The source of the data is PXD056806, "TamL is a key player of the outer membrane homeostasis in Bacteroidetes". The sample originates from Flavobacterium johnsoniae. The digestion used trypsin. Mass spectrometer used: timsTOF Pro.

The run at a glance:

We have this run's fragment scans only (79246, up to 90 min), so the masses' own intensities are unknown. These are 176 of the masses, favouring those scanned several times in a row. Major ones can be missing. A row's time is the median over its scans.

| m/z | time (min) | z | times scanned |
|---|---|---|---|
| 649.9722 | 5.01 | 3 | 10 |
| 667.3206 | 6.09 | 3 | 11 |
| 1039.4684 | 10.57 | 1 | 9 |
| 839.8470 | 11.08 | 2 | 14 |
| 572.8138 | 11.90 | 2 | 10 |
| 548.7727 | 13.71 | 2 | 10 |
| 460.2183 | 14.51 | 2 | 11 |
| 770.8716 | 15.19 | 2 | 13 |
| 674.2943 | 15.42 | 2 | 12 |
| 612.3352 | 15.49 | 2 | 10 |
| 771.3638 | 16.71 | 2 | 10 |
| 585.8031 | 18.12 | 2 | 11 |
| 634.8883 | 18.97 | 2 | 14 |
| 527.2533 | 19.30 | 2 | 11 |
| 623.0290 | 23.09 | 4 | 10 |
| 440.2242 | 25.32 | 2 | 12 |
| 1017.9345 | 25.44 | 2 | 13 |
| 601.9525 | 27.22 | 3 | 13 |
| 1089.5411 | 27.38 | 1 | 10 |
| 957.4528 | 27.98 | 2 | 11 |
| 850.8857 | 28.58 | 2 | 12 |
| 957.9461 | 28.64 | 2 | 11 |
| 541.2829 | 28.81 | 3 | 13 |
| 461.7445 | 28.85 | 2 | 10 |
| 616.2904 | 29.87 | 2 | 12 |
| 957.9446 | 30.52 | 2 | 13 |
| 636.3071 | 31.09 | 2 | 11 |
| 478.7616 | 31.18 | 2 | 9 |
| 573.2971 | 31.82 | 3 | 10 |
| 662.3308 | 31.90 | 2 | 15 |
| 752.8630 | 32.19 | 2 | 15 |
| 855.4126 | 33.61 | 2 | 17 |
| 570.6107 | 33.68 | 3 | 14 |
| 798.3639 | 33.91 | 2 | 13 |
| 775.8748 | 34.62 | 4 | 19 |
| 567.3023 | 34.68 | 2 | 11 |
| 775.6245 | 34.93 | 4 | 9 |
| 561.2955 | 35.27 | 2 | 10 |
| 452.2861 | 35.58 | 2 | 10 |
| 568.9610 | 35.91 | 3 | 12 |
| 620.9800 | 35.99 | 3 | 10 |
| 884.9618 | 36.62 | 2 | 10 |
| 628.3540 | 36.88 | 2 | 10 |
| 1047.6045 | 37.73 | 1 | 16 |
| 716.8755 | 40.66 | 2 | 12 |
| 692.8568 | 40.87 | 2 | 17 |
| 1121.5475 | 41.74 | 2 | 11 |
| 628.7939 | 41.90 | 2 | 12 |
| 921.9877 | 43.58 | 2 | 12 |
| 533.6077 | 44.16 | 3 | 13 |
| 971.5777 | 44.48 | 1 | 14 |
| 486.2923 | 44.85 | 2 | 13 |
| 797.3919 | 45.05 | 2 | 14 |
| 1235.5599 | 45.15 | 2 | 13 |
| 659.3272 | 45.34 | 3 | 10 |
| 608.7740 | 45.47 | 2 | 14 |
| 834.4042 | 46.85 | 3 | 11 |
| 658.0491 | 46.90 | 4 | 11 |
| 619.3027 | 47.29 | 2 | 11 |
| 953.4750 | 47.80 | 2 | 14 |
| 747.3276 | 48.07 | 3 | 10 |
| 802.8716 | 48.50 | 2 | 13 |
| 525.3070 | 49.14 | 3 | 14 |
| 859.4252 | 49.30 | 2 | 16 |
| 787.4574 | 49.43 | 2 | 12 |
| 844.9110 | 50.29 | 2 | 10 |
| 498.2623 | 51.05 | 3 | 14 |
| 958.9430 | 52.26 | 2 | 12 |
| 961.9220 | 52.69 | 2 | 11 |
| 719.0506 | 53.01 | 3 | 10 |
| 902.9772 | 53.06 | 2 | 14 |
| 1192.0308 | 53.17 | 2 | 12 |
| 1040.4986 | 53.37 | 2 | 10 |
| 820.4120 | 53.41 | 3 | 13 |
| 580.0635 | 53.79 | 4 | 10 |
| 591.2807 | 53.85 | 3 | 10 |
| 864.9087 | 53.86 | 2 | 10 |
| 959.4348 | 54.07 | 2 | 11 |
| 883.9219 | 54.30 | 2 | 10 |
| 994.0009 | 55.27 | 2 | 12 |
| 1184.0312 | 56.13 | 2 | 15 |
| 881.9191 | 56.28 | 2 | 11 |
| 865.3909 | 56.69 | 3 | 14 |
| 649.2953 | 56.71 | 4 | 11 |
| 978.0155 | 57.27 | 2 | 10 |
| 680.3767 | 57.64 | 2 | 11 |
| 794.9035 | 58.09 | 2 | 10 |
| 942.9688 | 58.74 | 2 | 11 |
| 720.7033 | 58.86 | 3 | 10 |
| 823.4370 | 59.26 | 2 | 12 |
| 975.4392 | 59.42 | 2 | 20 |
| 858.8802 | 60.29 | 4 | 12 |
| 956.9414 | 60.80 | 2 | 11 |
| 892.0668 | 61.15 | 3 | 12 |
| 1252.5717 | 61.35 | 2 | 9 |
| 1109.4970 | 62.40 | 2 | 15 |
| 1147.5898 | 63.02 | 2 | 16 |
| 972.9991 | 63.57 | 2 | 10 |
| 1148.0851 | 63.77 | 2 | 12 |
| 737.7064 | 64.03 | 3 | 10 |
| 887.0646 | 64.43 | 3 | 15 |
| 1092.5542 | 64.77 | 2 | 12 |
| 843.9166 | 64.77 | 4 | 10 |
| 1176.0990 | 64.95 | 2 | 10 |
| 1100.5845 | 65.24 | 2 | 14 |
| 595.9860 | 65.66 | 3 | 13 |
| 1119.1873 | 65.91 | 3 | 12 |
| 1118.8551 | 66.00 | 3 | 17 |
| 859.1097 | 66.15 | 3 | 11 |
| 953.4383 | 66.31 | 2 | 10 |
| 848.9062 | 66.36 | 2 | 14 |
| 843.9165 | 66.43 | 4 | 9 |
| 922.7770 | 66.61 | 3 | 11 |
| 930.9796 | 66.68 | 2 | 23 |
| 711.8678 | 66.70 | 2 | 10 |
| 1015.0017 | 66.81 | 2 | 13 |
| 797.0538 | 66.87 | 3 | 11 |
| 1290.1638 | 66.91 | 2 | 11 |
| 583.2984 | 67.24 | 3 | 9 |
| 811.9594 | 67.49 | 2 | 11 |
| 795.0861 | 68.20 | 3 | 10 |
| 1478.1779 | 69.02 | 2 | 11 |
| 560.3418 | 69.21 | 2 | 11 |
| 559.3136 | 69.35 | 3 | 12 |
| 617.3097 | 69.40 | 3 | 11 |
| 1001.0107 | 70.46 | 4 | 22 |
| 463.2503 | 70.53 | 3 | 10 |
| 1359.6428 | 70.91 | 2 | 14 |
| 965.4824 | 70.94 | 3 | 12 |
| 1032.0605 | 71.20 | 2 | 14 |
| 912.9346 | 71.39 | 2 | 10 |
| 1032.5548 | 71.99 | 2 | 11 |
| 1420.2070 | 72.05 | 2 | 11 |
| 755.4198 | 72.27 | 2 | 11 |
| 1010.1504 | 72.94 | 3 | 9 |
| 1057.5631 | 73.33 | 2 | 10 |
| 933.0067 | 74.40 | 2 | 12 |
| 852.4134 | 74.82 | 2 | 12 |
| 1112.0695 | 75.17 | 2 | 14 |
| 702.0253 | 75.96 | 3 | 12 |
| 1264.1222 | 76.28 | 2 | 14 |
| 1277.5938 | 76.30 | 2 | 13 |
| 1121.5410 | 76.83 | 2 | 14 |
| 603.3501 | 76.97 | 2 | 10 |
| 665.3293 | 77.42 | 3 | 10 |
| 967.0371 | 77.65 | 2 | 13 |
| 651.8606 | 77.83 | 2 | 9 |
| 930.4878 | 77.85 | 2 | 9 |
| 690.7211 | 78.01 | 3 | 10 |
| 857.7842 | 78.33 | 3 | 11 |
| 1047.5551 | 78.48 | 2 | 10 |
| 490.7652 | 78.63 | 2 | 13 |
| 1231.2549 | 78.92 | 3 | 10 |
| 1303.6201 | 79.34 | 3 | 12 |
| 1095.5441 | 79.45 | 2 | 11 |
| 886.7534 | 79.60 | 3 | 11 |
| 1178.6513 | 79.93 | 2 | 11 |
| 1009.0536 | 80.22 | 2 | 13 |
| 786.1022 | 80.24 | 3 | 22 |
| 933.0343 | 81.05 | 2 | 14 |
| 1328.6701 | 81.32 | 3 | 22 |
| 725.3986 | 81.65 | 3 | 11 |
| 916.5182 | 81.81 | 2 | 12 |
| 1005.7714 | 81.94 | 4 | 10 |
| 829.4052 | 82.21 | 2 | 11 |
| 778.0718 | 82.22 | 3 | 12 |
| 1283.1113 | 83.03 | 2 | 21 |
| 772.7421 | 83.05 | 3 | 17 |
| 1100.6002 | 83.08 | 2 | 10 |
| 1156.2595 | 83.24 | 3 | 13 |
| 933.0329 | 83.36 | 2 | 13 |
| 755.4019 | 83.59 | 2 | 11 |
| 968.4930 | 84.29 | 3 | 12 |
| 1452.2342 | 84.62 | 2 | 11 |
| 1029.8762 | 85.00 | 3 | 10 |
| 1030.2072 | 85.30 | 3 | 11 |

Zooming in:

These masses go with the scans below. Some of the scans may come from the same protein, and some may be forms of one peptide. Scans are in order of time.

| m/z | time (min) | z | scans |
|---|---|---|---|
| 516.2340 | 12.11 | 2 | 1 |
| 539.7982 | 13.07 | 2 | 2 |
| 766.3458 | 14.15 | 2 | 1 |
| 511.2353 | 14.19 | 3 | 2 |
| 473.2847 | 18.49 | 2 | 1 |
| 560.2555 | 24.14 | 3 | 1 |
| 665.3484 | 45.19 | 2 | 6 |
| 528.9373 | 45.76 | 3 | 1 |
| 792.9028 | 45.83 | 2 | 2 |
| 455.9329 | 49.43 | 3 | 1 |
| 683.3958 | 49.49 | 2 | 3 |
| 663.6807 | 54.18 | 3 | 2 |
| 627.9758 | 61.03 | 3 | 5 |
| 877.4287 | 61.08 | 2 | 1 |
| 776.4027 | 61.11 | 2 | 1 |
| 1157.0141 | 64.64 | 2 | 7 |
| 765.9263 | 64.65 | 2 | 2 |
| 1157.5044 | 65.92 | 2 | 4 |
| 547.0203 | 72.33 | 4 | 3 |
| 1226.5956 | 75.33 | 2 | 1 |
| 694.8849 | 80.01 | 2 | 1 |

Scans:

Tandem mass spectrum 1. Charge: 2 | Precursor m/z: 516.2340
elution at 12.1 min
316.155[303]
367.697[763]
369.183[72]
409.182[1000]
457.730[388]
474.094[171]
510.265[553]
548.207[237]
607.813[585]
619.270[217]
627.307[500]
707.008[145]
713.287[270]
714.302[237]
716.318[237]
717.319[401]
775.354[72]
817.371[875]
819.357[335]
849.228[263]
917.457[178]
Assignments: 619.270 y5 | 716.318 y6 +P | 817.371 y7 +T | 409.182 y7^2+ | 316.155 b3 +DVT
Best hit: DVTPEDAER 0.90

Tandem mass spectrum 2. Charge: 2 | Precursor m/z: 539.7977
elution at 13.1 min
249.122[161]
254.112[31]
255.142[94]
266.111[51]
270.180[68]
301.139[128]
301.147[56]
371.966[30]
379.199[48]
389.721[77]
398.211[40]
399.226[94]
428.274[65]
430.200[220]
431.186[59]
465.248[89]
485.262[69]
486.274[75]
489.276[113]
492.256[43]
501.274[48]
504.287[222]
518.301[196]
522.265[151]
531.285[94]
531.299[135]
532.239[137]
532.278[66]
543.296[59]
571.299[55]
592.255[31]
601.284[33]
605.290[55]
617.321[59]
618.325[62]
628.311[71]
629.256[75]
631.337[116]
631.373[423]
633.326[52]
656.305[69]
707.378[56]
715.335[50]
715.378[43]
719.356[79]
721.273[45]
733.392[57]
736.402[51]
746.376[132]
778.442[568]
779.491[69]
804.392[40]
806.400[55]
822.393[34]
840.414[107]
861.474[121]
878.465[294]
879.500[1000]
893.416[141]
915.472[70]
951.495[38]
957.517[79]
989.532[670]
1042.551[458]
Assignments: 518.301 y4 | 631.373 y5 +L | 778.442 y6 +F | 389.721 y6^2+ | 879.500 y7 +T | 504.287 y8^2+ +Q | 301.147 b3 +AQT | 804.392 b7 | 501.274 y4-NH3 | 861.474 y7-H2O | 989.532 y8-H2O | 430.200 b4-H2O | 431.186 b4-NH3 | 543.296 b5-H2O | 915.472 b8-NH3 | 531.285 parent-NH3^2+ | 249.122 TF internal
Best hit: AQTFLENKK 0.99

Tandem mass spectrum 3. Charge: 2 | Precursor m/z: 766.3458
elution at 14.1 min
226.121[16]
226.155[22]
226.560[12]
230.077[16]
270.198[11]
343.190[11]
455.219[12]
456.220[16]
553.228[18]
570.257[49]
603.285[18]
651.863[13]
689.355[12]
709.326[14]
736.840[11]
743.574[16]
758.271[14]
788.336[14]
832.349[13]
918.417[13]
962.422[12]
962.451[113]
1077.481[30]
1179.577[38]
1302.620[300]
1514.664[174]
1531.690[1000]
Assignments: 962.451 y7 | 1077.481 y8 +D | 603.285 y9^2+ +K | 1302.620 y10 +P | 709.326 y11^2+ +D | 230.077 b2 +ND | 455.219 b4 +PK | 570.257 b5 +D | 918.417 b8 +PNH | 553.228 b5-NH3 | 1531.690 parent | 788.336 PNHFYE internal
Best hit: NDPKDPNHFYER 0.99

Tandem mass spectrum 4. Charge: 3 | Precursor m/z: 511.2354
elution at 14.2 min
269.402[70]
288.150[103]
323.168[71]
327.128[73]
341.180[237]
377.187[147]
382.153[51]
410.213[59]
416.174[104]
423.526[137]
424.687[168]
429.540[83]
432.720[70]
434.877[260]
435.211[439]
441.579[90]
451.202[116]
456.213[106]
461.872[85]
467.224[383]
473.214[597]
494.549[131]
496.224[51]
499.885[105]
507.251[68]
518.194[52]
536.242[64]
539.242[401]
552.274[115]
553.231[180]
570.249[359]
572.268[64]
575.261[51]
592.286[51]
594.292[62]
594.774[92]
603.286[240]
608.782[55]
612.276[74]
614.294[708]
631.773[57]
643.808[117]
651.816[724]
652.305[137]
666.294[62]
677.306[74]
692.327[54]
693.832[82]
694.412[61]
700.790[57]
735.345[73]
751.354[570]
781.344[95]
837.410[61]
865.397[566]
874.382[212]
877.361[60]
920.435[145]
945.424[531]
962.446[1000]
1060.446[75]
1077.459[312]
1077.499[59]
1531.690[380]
The same neutral mass as scan 3, in a different charge state and at about the same time. Shared peaks include that scan's b5, y7, y8 and y9^2+.
Assignments: 467.224 y3 +YER | 614.294 y4 +F | 751.354 y5 +H | 865.397 y6 +N | 962.446 y7 +P | 1077.459 y8 +D | 539.242 y8^2+ | 603.286 y9^2+ +K | 651.816 y10^2+ +P | 434.877 y10^3+ | 327.128 b3 +NDP | 570.249 b5 +KD | 781.344 b7 +PN | 424.687 y6-NH3^2+ | 945.424 y7-NH3 | 473.214 y7-NH3^2+ | 1060.446 y8-NH3 | 594.292 y9-H2O^2+ | 594.774 y9-NH3^2+ | 553.231 b5-NH3 | 451.202 b8-NH3^2+ | 1531.690 parent | 341.180 DPK internal | 552.274 PKDPN internal
Best hit: NDPKDPNHFYER 0.99

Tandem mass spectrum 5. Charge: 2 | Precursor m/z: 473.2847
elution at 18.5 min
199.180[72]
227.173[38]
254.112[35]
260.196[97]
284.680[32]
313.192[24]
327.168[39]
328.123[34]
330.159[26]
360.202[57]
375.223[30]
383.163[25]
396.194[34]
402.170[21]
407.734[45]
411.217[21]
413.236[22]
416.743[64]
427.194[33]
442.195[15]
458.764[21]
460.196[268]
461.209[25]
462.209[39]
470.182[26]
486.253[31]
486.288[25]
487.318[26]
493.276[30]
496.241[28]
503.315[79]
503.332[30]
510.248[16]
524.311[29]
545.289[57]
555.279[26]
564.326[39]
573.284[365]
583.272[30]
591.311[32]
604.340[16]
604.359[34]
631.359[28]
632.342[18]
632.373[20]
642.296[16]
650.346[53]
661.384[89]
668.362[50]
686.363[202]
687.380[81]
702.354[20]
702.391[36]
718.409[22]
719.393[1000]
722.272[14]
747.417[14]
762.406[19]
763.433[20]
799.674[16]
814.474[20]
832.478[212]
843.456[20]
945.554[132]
Assignments: 260.196 y2 +LK | 375.223 y3 +D | 503.315 y4 +K | 632.373 y5 +E | 719.393 y6 +S | 360.202 y6^2+ | 832.478 y7 +I | 416.743 y7^2+ | 227.173 b2 +LI | 686.363 b6 | 486.288 y4-NH3 | 702.354 y6-NH3 | 814.474 y7-H2O | 407.734 y7-H2O^2+ | 668.362 b6-H2O | 199.180 a2 | 945.554 parent | 486.253 EKDL internal
Best hit: LISEKDLK 0.99

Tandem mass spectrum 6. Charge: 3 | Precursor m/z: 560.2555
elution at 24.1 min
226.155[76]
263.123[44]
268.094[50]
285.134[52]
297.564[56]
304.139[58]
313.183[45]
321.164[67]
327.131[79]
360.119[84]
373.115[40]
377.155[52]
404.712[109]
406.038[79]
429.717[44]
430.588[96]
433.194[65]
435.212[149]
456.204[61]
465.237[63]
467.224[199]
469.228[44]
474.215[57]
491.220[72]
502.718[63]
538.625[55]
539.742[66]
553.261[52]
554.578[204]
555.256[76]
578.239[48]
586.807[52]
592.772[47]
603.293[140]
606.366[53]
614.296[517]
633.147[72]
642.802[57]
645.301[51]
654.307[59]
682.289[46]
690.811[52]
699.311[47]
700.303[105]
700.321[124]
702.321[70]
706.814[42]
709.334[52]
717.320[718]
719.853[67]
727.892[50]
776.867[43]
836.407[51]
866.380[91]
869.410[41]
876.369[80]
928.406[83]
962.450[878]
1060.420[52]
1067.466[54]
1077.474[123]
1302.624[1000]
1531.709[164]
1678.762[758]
Against scan 4, this peptide measures about 147.06 Da heavier. The peaks in common include scan 4's y3, y4, y7, y8 and y9^2+. Shifted by that mass: that scan's b5 to 717.320 (b6 here), b7 to 928.406 (b8 here).
Assignments: 467.224 y3 +YER | 614.296 y4 +F | 433.194 y6^2+ +NH | 962.450 y7 +P | 1077.474 y8 +D | 603.293 y9^2+ +K | 1302.624 y10 +P | 709.334 y11^2+ +D | 1531.709 y12 +N | 717.320 b6 | 928.406 b8 +PN | 642.802 y10-H2O^2+ | 700.321 y11-H2O^2+ | 360.119 b3-NH3 | 699.311 b6-H2O | 700.303 b6-NH3 | 456.204 b8-NH3^2+ | 554.578 parent-NH3^3+ | 1678.762 parent | 226.155 PK internal | 285.134 HF internal | 327.131 NDP internal
Best hit: FNDPKDPNHFYER 0.99

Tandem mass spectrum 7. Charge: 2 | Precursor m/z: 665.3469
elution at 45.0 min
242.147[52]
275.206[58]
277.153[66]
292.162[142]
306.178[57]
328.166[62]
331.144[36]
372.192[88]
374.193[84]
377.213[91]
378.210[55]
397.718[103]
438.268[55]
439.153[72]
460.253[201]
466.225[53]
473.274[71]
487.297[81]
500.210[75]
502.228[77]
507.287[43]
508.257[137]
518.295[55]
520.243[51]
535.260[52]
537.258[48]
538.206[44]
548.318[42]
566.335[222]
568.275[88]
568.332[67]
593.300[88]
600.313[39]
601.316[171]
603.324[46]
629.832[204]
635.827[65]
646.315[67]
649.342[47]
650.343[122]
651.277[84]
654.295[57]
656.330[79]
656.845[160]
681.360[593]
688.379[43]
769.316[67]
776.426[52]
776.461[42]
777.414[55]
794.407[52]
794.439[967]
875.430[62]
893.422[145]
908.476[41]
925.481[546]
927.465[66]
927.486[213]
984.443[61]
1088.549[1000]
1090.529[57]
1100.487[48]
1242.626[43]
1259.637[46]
Assignments: 275.206 y2 +KK | 438.268 y3 +Y | 566.335 y4 +Q | 681.360 y5 +D | 794.439 y6 +I | 397.718 y6^2+ | 925.481 y7 +M | 1088.549 y8 +Y | 601.316 y9^2+ +L | 629.832 y10^2+ +G | 242.147 b3 +AGL | 649.342 b6 +YMI | 548.318 y4-H2O | 776.426 y6-H2O | 777.414 y6-NH3 | 656.330 parent-H2O^2+ | 656.845 parent-NH3^2+ | 277.153 LY internal | 520.243 IDQY internal
Best hit: AGLYMIDQYKK 0.99

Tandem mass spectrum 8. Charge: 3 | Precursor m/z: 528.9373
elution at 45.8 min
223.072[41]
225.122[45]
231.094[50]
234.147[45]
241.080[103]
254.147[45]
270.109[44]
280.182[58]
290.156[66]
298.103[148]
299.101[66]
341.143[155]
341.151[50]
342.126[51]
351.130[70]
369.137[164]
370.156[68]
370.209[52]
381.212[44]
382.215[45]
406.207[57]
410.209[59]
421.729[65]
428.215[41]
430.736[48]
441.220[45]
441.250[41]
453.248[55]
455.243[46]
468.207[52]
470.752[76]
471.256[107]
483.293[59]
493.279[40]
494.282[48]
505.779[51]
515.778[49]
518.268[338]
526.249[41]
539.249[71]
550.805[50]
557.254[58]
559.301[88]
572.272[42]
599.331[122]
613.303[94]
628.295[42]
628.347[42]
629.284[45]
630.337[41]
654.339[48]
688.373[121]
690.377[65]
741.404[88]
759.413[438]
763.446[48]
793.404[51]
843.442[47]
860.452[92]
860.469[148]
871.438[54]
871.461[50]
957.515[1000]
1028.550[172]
Assignments: 234.147 y2 +SK | 381.212 y3 +F | 518.268 y4 +H | 688.373 y6 +GL | 759.413 y7 +A | 860.469 y8 +T | 430.736 y8^2+ | 957.515 y9 +P | 1028.550 y10 +A | 557.254 b6 | 628.295 b7 +A | 741.404 y7-H2O | 843.442 y8-NH3 | 421.729 y8-H2O^2+ | 470.752 y9-NH3^2+ | 505.779 y10-H2O^2+ | 241.080 b2-H2O | 298.103 b3-H2O | 369.137 b4-H2O | 468.207 b5-H2O | 539.249 b6-H2O | 231.094 a2
Best hit: EEGAVAAPTAGLHFSK 0.99

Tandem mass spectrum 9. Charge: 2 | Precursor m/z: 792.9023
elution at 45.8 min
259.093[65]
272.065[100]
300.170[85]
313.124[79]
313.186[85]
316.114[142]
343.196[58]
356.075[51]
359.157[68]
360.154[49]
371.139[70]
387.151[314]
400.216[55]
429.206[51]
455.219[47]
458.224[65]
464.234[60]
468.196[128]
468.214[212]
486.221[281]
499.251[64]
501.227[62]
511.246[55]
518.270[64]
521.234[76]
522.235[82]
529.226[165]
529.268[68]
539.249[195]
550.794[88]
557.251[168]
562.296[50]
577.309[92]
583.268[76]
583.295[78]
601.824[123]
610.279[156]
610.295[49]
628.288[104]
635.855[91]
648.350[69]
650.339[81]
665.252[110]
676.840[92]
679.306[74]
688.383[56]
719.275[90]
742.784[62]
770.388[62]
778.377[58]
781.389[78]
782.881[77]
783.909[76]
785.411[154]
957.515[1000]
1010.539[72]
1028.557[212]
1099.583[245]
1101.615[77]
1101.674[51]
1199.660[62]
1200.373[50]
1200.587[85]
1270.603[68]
Same neutral mass as scan 8, in a different charge state and at about the same time. Recurring here: that scan's b6, b7, y4, y6, y9 and y10.
Assignments: 518.270 y4 | 688.383 y6 +GL | 957.515 y9 +PTA | 1028.557 y10 +A | 1099.583 y11 +A | 259.093 b2 +EE | 316.114 b3 +G | 387.151 b4 +A | 486.221 b5 +V | 557.251 b6 +A | 628.288 b7 +A | 1010.539 y10-H2O | 468.214 b5-H2O | 539.249 b6-H2O | 610.279 b7-H2O | 359.157 a4 | 458.224 a5 | 783.909 parent-H2O^2+ | 313.186 AVAA internal | 343.196 TAGL internal | 577.309 PTAGLH internal
Best hit: EEGAVAAPTAGLHFSK 0.99

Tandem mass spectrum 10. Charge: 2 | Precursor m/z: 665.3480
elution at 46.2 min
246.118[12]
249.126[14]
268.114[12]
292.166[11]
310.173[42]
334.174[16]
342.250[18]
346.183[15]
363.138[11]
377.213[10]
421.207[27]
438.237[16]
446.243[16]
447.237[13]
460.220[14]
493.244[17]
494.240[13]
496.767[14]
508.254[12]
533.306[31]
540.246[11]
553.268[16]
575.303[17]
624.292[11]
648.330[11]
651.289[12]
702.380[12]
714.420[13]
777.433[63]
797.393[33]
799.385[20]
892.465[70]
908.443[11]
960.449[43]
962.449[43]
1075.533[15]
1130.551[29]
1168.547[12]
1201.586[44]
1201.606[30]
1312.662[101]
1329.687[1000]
Assignments: 310.173 y2 +YK | 438.237 y3 +Q | 553.268 y4 +D | 797.393 y6 +MI | 960.449 y7 +Y | 1130.551 y9 +GL | 1201.586 y10 +A | 533.306 b5 | 777.433 b7 +MI | 892.465 b8 +D | 292.166 y2-H2O | 421.207 y3-NH3 | 648.330 y5-H2O | 1329.687 parent | 334.174 GLY internal
Best hit: KAGLYMIDQYK 0.99

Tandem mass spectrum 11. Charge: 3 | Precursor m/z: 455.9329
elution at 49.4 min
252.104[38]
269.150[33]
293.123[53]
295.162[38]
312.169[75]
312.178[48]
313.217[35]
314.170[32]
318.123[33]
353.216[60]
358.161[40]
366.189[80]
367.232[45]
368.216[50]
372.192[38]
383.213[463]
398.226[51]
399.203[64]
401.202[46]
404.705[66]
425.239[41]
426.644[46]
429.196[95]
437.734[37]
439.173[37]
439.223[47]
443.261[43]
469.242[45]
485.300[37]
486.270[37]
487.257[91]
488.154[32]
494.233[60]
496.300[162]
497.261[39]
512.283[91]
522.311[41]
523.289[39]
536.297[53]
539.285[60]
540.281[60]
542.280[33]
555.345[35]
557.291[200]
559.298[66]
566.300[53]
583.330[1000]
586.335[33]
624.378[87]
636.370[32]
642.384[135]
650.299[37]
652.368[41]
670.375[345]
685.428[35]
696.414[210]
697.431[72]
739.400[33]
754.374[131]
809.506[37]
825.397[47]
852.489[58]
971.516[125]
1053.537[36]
Assignments: 312.178 y2 +HR | 383.213 y3 +A | 496.300 y4 +I | 583.330 y5 +S | 696.414 y6 +I | 809.506 y7 +L | 557.291 b5 | 670.375 b6 +L | 366.189 y3-NH3 | 566.300 y5-NH3 | 353.216 b3-H2O | 425.239 b4-NH3 | 539.285 b5-H2O | 652.368 b6-H2O | 852.489 b8-H2O | 642.384 a6 | 314.170 LEA internal | 429.196 LEAD internal
Best hit: KLEADLISIAHR 0.99

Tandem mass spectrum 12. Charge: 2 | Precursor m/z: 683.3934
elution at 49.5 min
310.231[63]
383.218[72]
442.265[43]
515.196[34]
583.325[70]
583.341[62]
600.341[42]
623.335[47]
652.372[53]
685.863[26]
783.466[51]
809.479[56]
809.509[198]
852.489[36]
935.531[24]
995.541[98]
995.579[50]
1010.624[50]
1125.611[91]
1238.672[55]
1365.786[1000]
The same neutral mass as scan 11, in a different charge state and at about the same time. The peaks in common include scan 11's y3, y5 and y7.
Assignments: 383.218 y3 +AHR | 583.325 y5 +SI | 809.509 y7 +LI | 995.579 y9 +AD | 442.265 b4 | 783.466 b7 +DLI | 652.372 b6-H2O | 852.489 b8-H2O
Best hit: KLEADLISIAHR 0.90

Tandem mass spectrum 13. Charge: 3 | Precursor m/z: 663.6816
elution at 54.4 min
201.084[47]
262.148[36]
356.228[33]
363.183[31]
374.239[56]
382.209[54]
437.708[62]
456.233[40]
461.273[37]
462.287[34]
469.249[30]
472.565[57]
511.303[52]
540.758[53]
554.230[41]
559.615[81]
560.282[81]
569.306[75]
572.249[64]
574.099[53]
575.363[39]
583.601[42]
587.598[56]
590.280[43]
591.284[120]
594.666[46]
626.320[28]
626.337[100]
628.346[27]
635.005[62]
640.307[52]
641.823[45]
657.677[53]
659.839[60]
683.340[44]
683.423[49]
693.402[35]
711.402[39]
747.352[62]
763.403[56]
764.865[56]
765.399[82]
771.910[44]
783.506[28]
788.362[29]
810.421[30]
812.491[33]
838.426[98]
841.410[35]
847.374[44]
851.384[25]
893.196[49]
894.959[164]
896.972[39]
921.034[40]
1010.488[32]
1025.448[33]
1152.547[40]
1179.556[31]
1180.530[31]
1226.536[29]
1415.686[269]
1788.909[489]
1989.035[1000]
Assignments: 262.148 y2 +SR | 456.233 y4 +HG | 569.306 y5 +L | 626.337 y6 +G | 763.403 y7 +H | 382.209 y7^2+ | 1179.556 y11 | 590.280 y11^2+ | 1415.686 y13 +HV | 838.426 y15^2+ +FL | 1788.909 y16 +L | 894.959 y16^2+ | 461.273 b4 | 693.402 b6-H2O | 657.677 parent-H2O^3+ | 1989.035 parent | 511.303 LFLH internal
Best hit: SILFLHVTGEEHGLHGSR 0.99

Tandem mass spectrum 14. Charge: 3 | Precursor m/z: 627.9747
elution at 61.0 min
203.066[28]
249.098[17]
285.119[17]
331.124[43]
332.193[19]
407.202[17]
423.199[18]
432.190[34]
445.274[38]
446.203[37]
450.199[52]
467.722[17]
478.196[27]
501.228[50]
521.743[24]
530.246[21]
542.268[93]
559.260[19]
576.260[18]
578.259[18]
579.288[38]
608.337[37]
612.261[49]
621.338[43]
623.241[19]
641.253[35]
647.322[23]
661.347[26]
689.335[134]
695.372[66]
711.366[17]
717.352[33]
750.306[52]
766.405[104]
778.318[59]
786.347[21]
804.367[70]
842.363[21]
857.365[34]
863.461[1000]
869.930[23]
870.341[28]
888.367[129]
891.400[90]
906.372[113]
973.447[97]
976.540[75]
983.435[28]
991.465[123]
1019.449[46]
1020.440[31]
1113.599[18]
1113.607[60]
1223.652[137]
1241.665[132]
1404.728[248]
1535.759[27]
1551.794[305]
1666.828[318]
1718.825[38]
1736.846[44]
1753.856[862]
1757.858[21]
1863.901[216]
Assignments: 332.193 y3 +NAK | 445.274 y4 +L | 608.337 y5 +Y | 695.372 y6 +S | 766.405 y7 +A | 863.461 y8 +P | 976.540 y9 +I | 1113.607 y10 +H | 1241.665 y11 +Q | 621.338 y11^2+ | 1404.728 y12 +Y | 1551.794 y13 +F | 1666.828 y14 +D | 1753.856 y15 +S | 331.124 b4 | 478.196 b5 +F | 641.253 b6 +Y | 906.372 b8 +QH | 1019.449 b9 +I | 1223.652 y11-H2O | 1736.846 y15-NH3 | 623.241 b6-H2O | 888.367 b8-H2O | 501.228 b9-H2O^2+ | 450.199 a5 | 991.465 a9 | 203.066 SD internal | 542.268 YQHI internal | 576.260 FYQH internal
Best hit: GASDFYQHIPASYLNAK 0.99

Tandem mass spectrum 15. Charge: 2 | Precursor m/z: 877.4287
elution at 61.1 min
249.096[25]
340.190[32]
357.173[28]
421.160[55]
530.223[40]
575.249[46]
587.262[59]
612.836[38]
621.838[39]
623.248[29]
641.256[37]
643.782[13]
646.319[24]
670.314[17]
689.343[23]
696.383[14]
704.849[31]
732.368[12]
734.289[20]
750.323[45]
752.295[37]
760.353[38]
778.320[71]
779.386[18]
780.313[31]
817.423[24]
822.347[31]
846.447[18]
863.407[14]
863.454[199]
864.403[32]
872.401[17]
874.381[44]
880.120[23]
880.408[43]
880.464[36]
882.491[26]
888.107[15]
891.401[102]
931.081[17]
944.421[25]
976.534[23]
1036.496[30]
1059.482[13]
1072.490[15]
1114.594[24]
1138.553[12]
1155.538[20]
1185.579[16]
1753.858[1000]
Compared with scan 14, the neutral mass is about 128.06 Da lighter. The peaks in common include that scan's y8 and y9. Shifted by that mass: that scan's b8 to 778.320 (b6 here), b9 to 891.401 (b7 here).
Assignments: 863.454 y8 | 976.534 y9 +I | 641.256 b5 | 778.320 b6 +H | 891.401 b7 +I | 1059.482 b9 +PA | 846.447 y8-NH3 | 623.248 b5-H2O | 874.381 b7-NH3 | 760.353 b13-NH3^2+ | 750.323 a6 | 863.407 a7 | 1753.858 parent | 646.319 PASYLN internal
Best hit: SDFYQHIPASYLNAK 0.65

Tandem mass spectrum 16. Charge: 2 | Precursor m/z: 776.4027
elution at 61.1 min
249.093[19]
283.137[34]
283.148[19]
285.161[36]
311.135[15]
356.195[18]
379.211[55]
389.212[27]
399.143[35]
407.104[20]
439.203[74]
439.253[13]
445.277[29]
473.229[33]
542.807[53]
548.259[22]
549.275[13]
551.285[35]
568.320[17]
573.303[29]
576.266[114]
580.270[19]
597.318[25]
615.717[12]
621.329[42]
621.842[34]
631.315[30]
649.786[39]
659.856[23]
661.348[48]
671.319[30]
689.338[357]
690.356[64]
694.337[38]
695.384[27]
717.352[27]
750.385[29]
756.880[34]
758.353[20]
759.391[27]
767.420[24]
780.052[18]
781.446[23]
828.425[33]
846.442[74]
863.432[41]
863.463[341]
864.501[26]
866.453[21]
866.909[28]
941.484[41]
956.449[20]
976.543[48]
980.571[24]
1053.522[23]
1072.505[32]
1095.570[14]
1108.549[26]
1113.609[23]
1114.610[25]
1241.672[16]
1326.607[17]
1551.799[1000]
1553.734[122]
Compared with scan 14, this peptide measures about 330.11 Da lighter. The peaks in common include that scan's y4, y6, y8, y9, y10, y11 and y11^2+. Moved by the same mass: scan 14's b6 to 311.135 (b2 here), b8 to 576.266 (b4 here), b9 to 689.338 (b5 here).
Assignments: 445.277 y4 | 695.384 y6 +SY | 863.463 y8 +PA | 976.543 y9 +I | 1113.609 y10 +H | 1241.672 y11 +Q | 621.329 y11^2+ | 311.135 b2 +FY | 439.203 b3 +Q | 576.266 b4 +H | 689.338 b5 +I | 846.442 y8-NH3 | 671.319 b5-H2O | 694.337 b12-H2O^2+ | 283.148 a2 | 548.259 a4 | 661.348 a5 | 1551.799 parent | 379.211 QHI internal | 1114.610 y10 isotope
Best hit: FYQHIPASYLNAK 0.99

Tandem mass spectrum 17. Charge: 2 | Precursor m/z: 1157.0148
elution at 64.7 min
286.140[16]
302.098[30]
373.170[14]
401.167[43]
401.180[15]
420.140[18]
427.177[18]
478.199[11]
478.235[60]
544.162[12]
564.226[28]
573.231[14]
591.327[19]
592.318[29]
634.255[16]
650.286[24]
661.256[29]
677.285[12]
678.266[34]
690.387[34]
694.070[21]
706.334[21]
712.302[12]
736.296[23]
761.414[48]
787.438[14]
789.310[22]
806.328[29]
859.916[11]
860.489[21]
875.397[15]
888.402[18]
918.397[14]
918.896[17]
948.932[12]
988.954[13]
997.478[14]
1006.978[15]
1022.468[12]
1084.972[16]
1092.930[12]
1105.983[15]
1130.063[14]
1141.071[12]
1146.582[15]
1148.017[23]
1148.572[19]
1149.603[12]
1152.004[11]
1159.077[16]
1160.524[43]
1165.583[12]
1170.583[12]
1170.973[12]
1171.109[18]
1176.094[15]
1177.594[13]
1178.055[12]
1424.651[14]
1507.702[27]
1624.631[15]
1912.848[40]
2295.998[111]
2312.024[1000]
Assignments: 478.235 y4 | 591.327 y5 +I | 690.387 y6 +V | 761.414 y7 +A | 860.489 y8 +V | 1507.702 y15 | 875.397 y18^2+ +NGA | 1912.848 y19 +Y | 302.098 b3 +DGE | 401.167 b4 +V | 564.226 b5 +Y | 678.266 b6 +N | 806.328 b8 +GA | 997.478 y20-H2O^2+ | 661.256 b6-NH3 | 789.310 b8-NH3 | 373.170 a4 | 1148.017 parent-H2O^2+ | 286.140 GEV internal
Best hit: DGEVYNGADDDGSGTVAVIEMAK 0.90

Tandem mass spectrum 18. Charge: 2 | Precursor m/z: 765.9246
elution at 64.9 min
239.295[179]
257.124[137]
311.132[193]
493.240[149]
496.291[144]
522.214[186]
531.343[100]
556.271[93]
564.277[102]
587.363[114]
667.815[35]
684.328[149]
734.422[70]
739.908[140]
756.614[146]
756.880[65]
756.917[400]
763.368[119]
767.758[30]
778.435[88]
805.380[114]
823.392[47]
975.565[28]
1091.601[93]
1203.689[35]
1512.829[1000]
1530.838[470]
Assignments: 587.363 y5 | 734.422 y6 +F | 975.565 y8 +QI | 1203.689 y10 +LD | 257.124 b2 +QQ | 556.271 b5 +ALD | 684.328 b6 +Q | 311.132 b3-NH3 | 756.917 parent-H2O^2+ | 1530.838 parent
Best hit: QQALDQIFGNLKR 0.99

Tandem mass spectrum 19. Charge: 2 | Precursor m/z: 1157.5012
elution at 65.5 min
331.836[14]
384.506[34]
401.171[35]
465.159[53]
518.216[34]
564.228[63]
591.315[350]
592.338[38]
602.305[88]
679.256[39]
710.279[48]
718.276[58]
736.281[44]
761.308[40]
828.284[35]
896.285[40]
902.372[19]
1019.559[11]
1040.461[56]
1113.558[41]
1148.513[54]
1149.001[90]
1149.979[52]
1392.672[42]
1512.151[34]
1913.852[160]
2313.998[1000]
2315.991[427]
Against scan 17, the neutral mass is about 0.97 Da heavier. The peaks in common include that scan's b4, b5 and y5. Moved by the same mass: that scan's y19 to 1913.852.
Assignments: 591.315 y5 | 1392.672 y14 | 1913.852 y19 | 401.171 b4 | 564.228 b5 +Y | 679.256 b6 +N[Deamidated] | 736.281 b7 +G | 718.276 b7-H2O | 1148.513 parent-H2O^2+ | 1149.001 parent-NH3^2+ | 2313.998 parent
Best hit: DGEVYN[Deamidated]GADDDGSGTVAVIEMAK 0.90

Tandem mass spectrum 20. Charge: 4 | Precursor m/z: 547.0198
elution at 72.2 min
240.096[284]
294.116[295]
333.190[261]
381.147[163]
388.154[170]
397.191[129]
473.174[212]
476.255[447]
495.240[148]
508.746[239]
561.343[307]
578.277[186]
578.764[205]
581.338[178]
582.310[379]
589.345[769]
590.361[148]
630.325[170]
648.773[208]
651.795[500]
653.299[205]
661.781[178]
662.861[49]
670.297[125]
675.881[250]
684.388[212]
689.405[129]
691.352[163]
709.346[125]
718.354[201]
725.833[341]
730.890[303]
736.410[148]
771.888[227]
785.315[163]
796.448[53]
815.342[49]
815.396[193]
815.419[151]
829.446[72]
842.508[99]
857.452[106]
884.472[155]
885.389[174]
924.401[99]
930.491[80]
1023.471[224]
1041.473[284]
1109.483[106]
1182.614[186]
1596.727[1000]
Assignments: 885.389 y7 | 1041.473 y9 +GV | 651.795 y11^2+ +FN | 1596.727 y13 +FF | 476.255 b5 | 589.345 b6 +I | 736.410 b7 +F | 1023.471 y9-H2O | 473.174 DYHG internal
Best hit: HGIPAIFFFNGVHEDYHGK 0.90

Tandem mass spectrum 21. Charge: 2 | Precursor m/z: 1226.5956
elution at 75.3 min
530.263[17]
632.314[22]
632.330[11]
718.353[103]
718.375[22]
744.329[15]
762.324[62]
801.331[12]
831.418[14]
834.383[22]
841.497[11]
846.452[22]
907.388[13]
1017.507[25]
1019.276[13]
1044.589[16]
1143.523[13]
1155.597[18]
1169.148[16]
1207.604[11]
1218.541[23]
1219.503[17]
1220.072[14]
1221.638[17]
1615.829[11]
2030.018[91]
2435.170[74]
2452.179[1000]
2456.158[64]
Assignments: -
Best hit: not identified

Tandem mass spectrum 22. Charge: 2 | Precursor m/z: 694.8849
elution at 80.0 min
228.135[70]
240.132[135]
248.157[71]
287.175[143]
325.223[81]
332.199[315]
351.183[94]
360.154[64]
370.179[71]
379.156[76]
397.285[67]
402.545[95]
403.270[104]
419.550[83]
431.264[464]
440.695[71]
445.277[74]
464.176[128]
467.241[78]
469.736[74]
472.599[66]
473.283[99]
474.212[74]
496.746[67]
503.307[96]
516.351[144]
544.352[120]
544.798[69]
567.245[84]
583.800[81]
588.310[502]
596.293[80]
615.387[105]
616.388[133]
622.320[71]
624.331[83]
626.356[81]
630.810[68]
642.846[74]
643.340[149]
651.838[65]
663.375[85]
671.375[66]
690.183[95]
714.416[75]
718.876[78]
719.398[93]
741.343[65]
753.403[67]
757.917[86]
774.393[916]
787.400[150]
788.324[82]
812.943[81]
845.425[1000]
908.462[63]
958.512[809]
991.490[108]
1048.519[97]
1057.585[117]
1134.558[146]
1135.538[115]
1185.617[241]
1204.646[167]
Assignments: 473.283 y4 | 588.310 y5 +D | 774.393 y6 +W | 845.425 y7 +A | 958.512 y8 +L | 1057.585 y9 +V | 1204.646 y10 +F | 332.199 b3 +LAF | 431.264 b4 +V | 544.352 b5 +L | 615.387 b6 +A | 403.270 a4 | 516.351 a5
Best hit: LAFVLAWDLANR 0.99

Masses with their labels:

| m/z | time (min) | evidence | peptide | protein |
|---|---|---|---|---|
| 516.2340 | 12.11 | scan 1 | DVTPEDAER | queA |
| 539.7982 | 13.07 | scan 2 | AQTFLENKK | Glucosamine-6-phosphate deaminase (A5FHB8) |
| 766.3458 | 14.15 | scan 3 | NDPKDPNHFYER | Peptidase family M28 (A0A1M5IP66) |
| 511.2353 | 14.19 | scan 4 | NDPKDPNHFYER | Peptidase family M28 (A0A1M5IP66) |
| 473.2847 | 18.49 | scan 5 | LISEKDLK | Peptidase family M28 (A0A1M5IP66) |
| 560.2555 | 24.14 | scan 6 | FNDPKDPNHFYER | Peptidase family M28 (A0A1M5IP66) |
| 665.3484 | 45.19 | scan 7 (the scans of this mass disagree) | AGLYMIDQYKK | Peptidase family M28 (A0A1M5IP66) |
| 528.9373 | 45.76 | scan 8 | EEGAVAAPTAGLHFSK | queA |
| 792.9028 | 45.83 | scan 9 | EEGAVAAPTAGLHFSK | queA |
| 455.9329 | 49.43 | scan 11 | KLEADLISIAHR | Uncharacterized protein (A5FMF0) |
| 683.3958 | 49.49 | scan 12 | KLEADLISIAHR | Uncharacterized protein (A5FMF0) |
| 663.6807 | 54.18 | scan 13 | SILFLHVTGEEHGLHGSR | Peptidase family M28 (A0A1M5IP66) |
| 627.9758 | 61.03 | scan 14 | GASDFYQHIPASYLNAK | Peptidase family M28 (A0A1M5IP66) |
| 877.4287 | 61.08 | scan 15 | SDFYQHIPASYLNAK (uncertain) | Peptidase family M28 (A0A1M5IP66), if the peptide is right |
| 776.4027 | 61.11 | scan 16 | FYQHIPASYLNAK | Peptidase family M28 (A0A1M5IP66) |
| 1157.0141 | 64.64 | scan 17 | DGEVYNGADDDGSGTVAVIEMAK | Peptidase family M28 (A0A1M5IP66) |
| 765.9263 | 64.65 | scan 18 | QQALDQIFGNLKR | von Willebrand factor type A domain-containing protein (A0A1M5QP23) |
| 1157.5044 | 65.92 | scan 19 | DGEVYN[Deamidated]GADDDGSGTVAVIEMAK | Peptidase family M28 (A0A1M5IP66) |
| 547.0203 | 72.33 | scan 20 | HGIPAIFFFNGVHEDYHGK | Peptidase family M28 (A0A1M5IP66) |
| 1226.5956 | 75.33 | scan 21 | unassigned | - |
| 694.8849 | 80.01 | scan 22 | LAFVLAWDLANR | Peptidase family M28 (A0A1M5IP66) |

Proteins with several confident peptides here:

- Scans 1, 8 and 9: 2 peptides of S-adenosylmethionine:tRNA ribosyltransferase-isomerase (queA, A5FMM5). These scans cover residues 163-171 and 179-194 of its 349 residues.
- Scans 3, 4, 5, 6, 7, 10, 13, 14, 16, 17, 19, 20 and 22: 11 peptides of Peptidase family M28 (SAMN05444388_102191, A0A1M5IP66). These scans cover residues 37-44, 67-78, 86-102, 140-162, 177-194, 262-274, 283-301 and 319-330 of its 341 residues. Scan 15 may belong here too.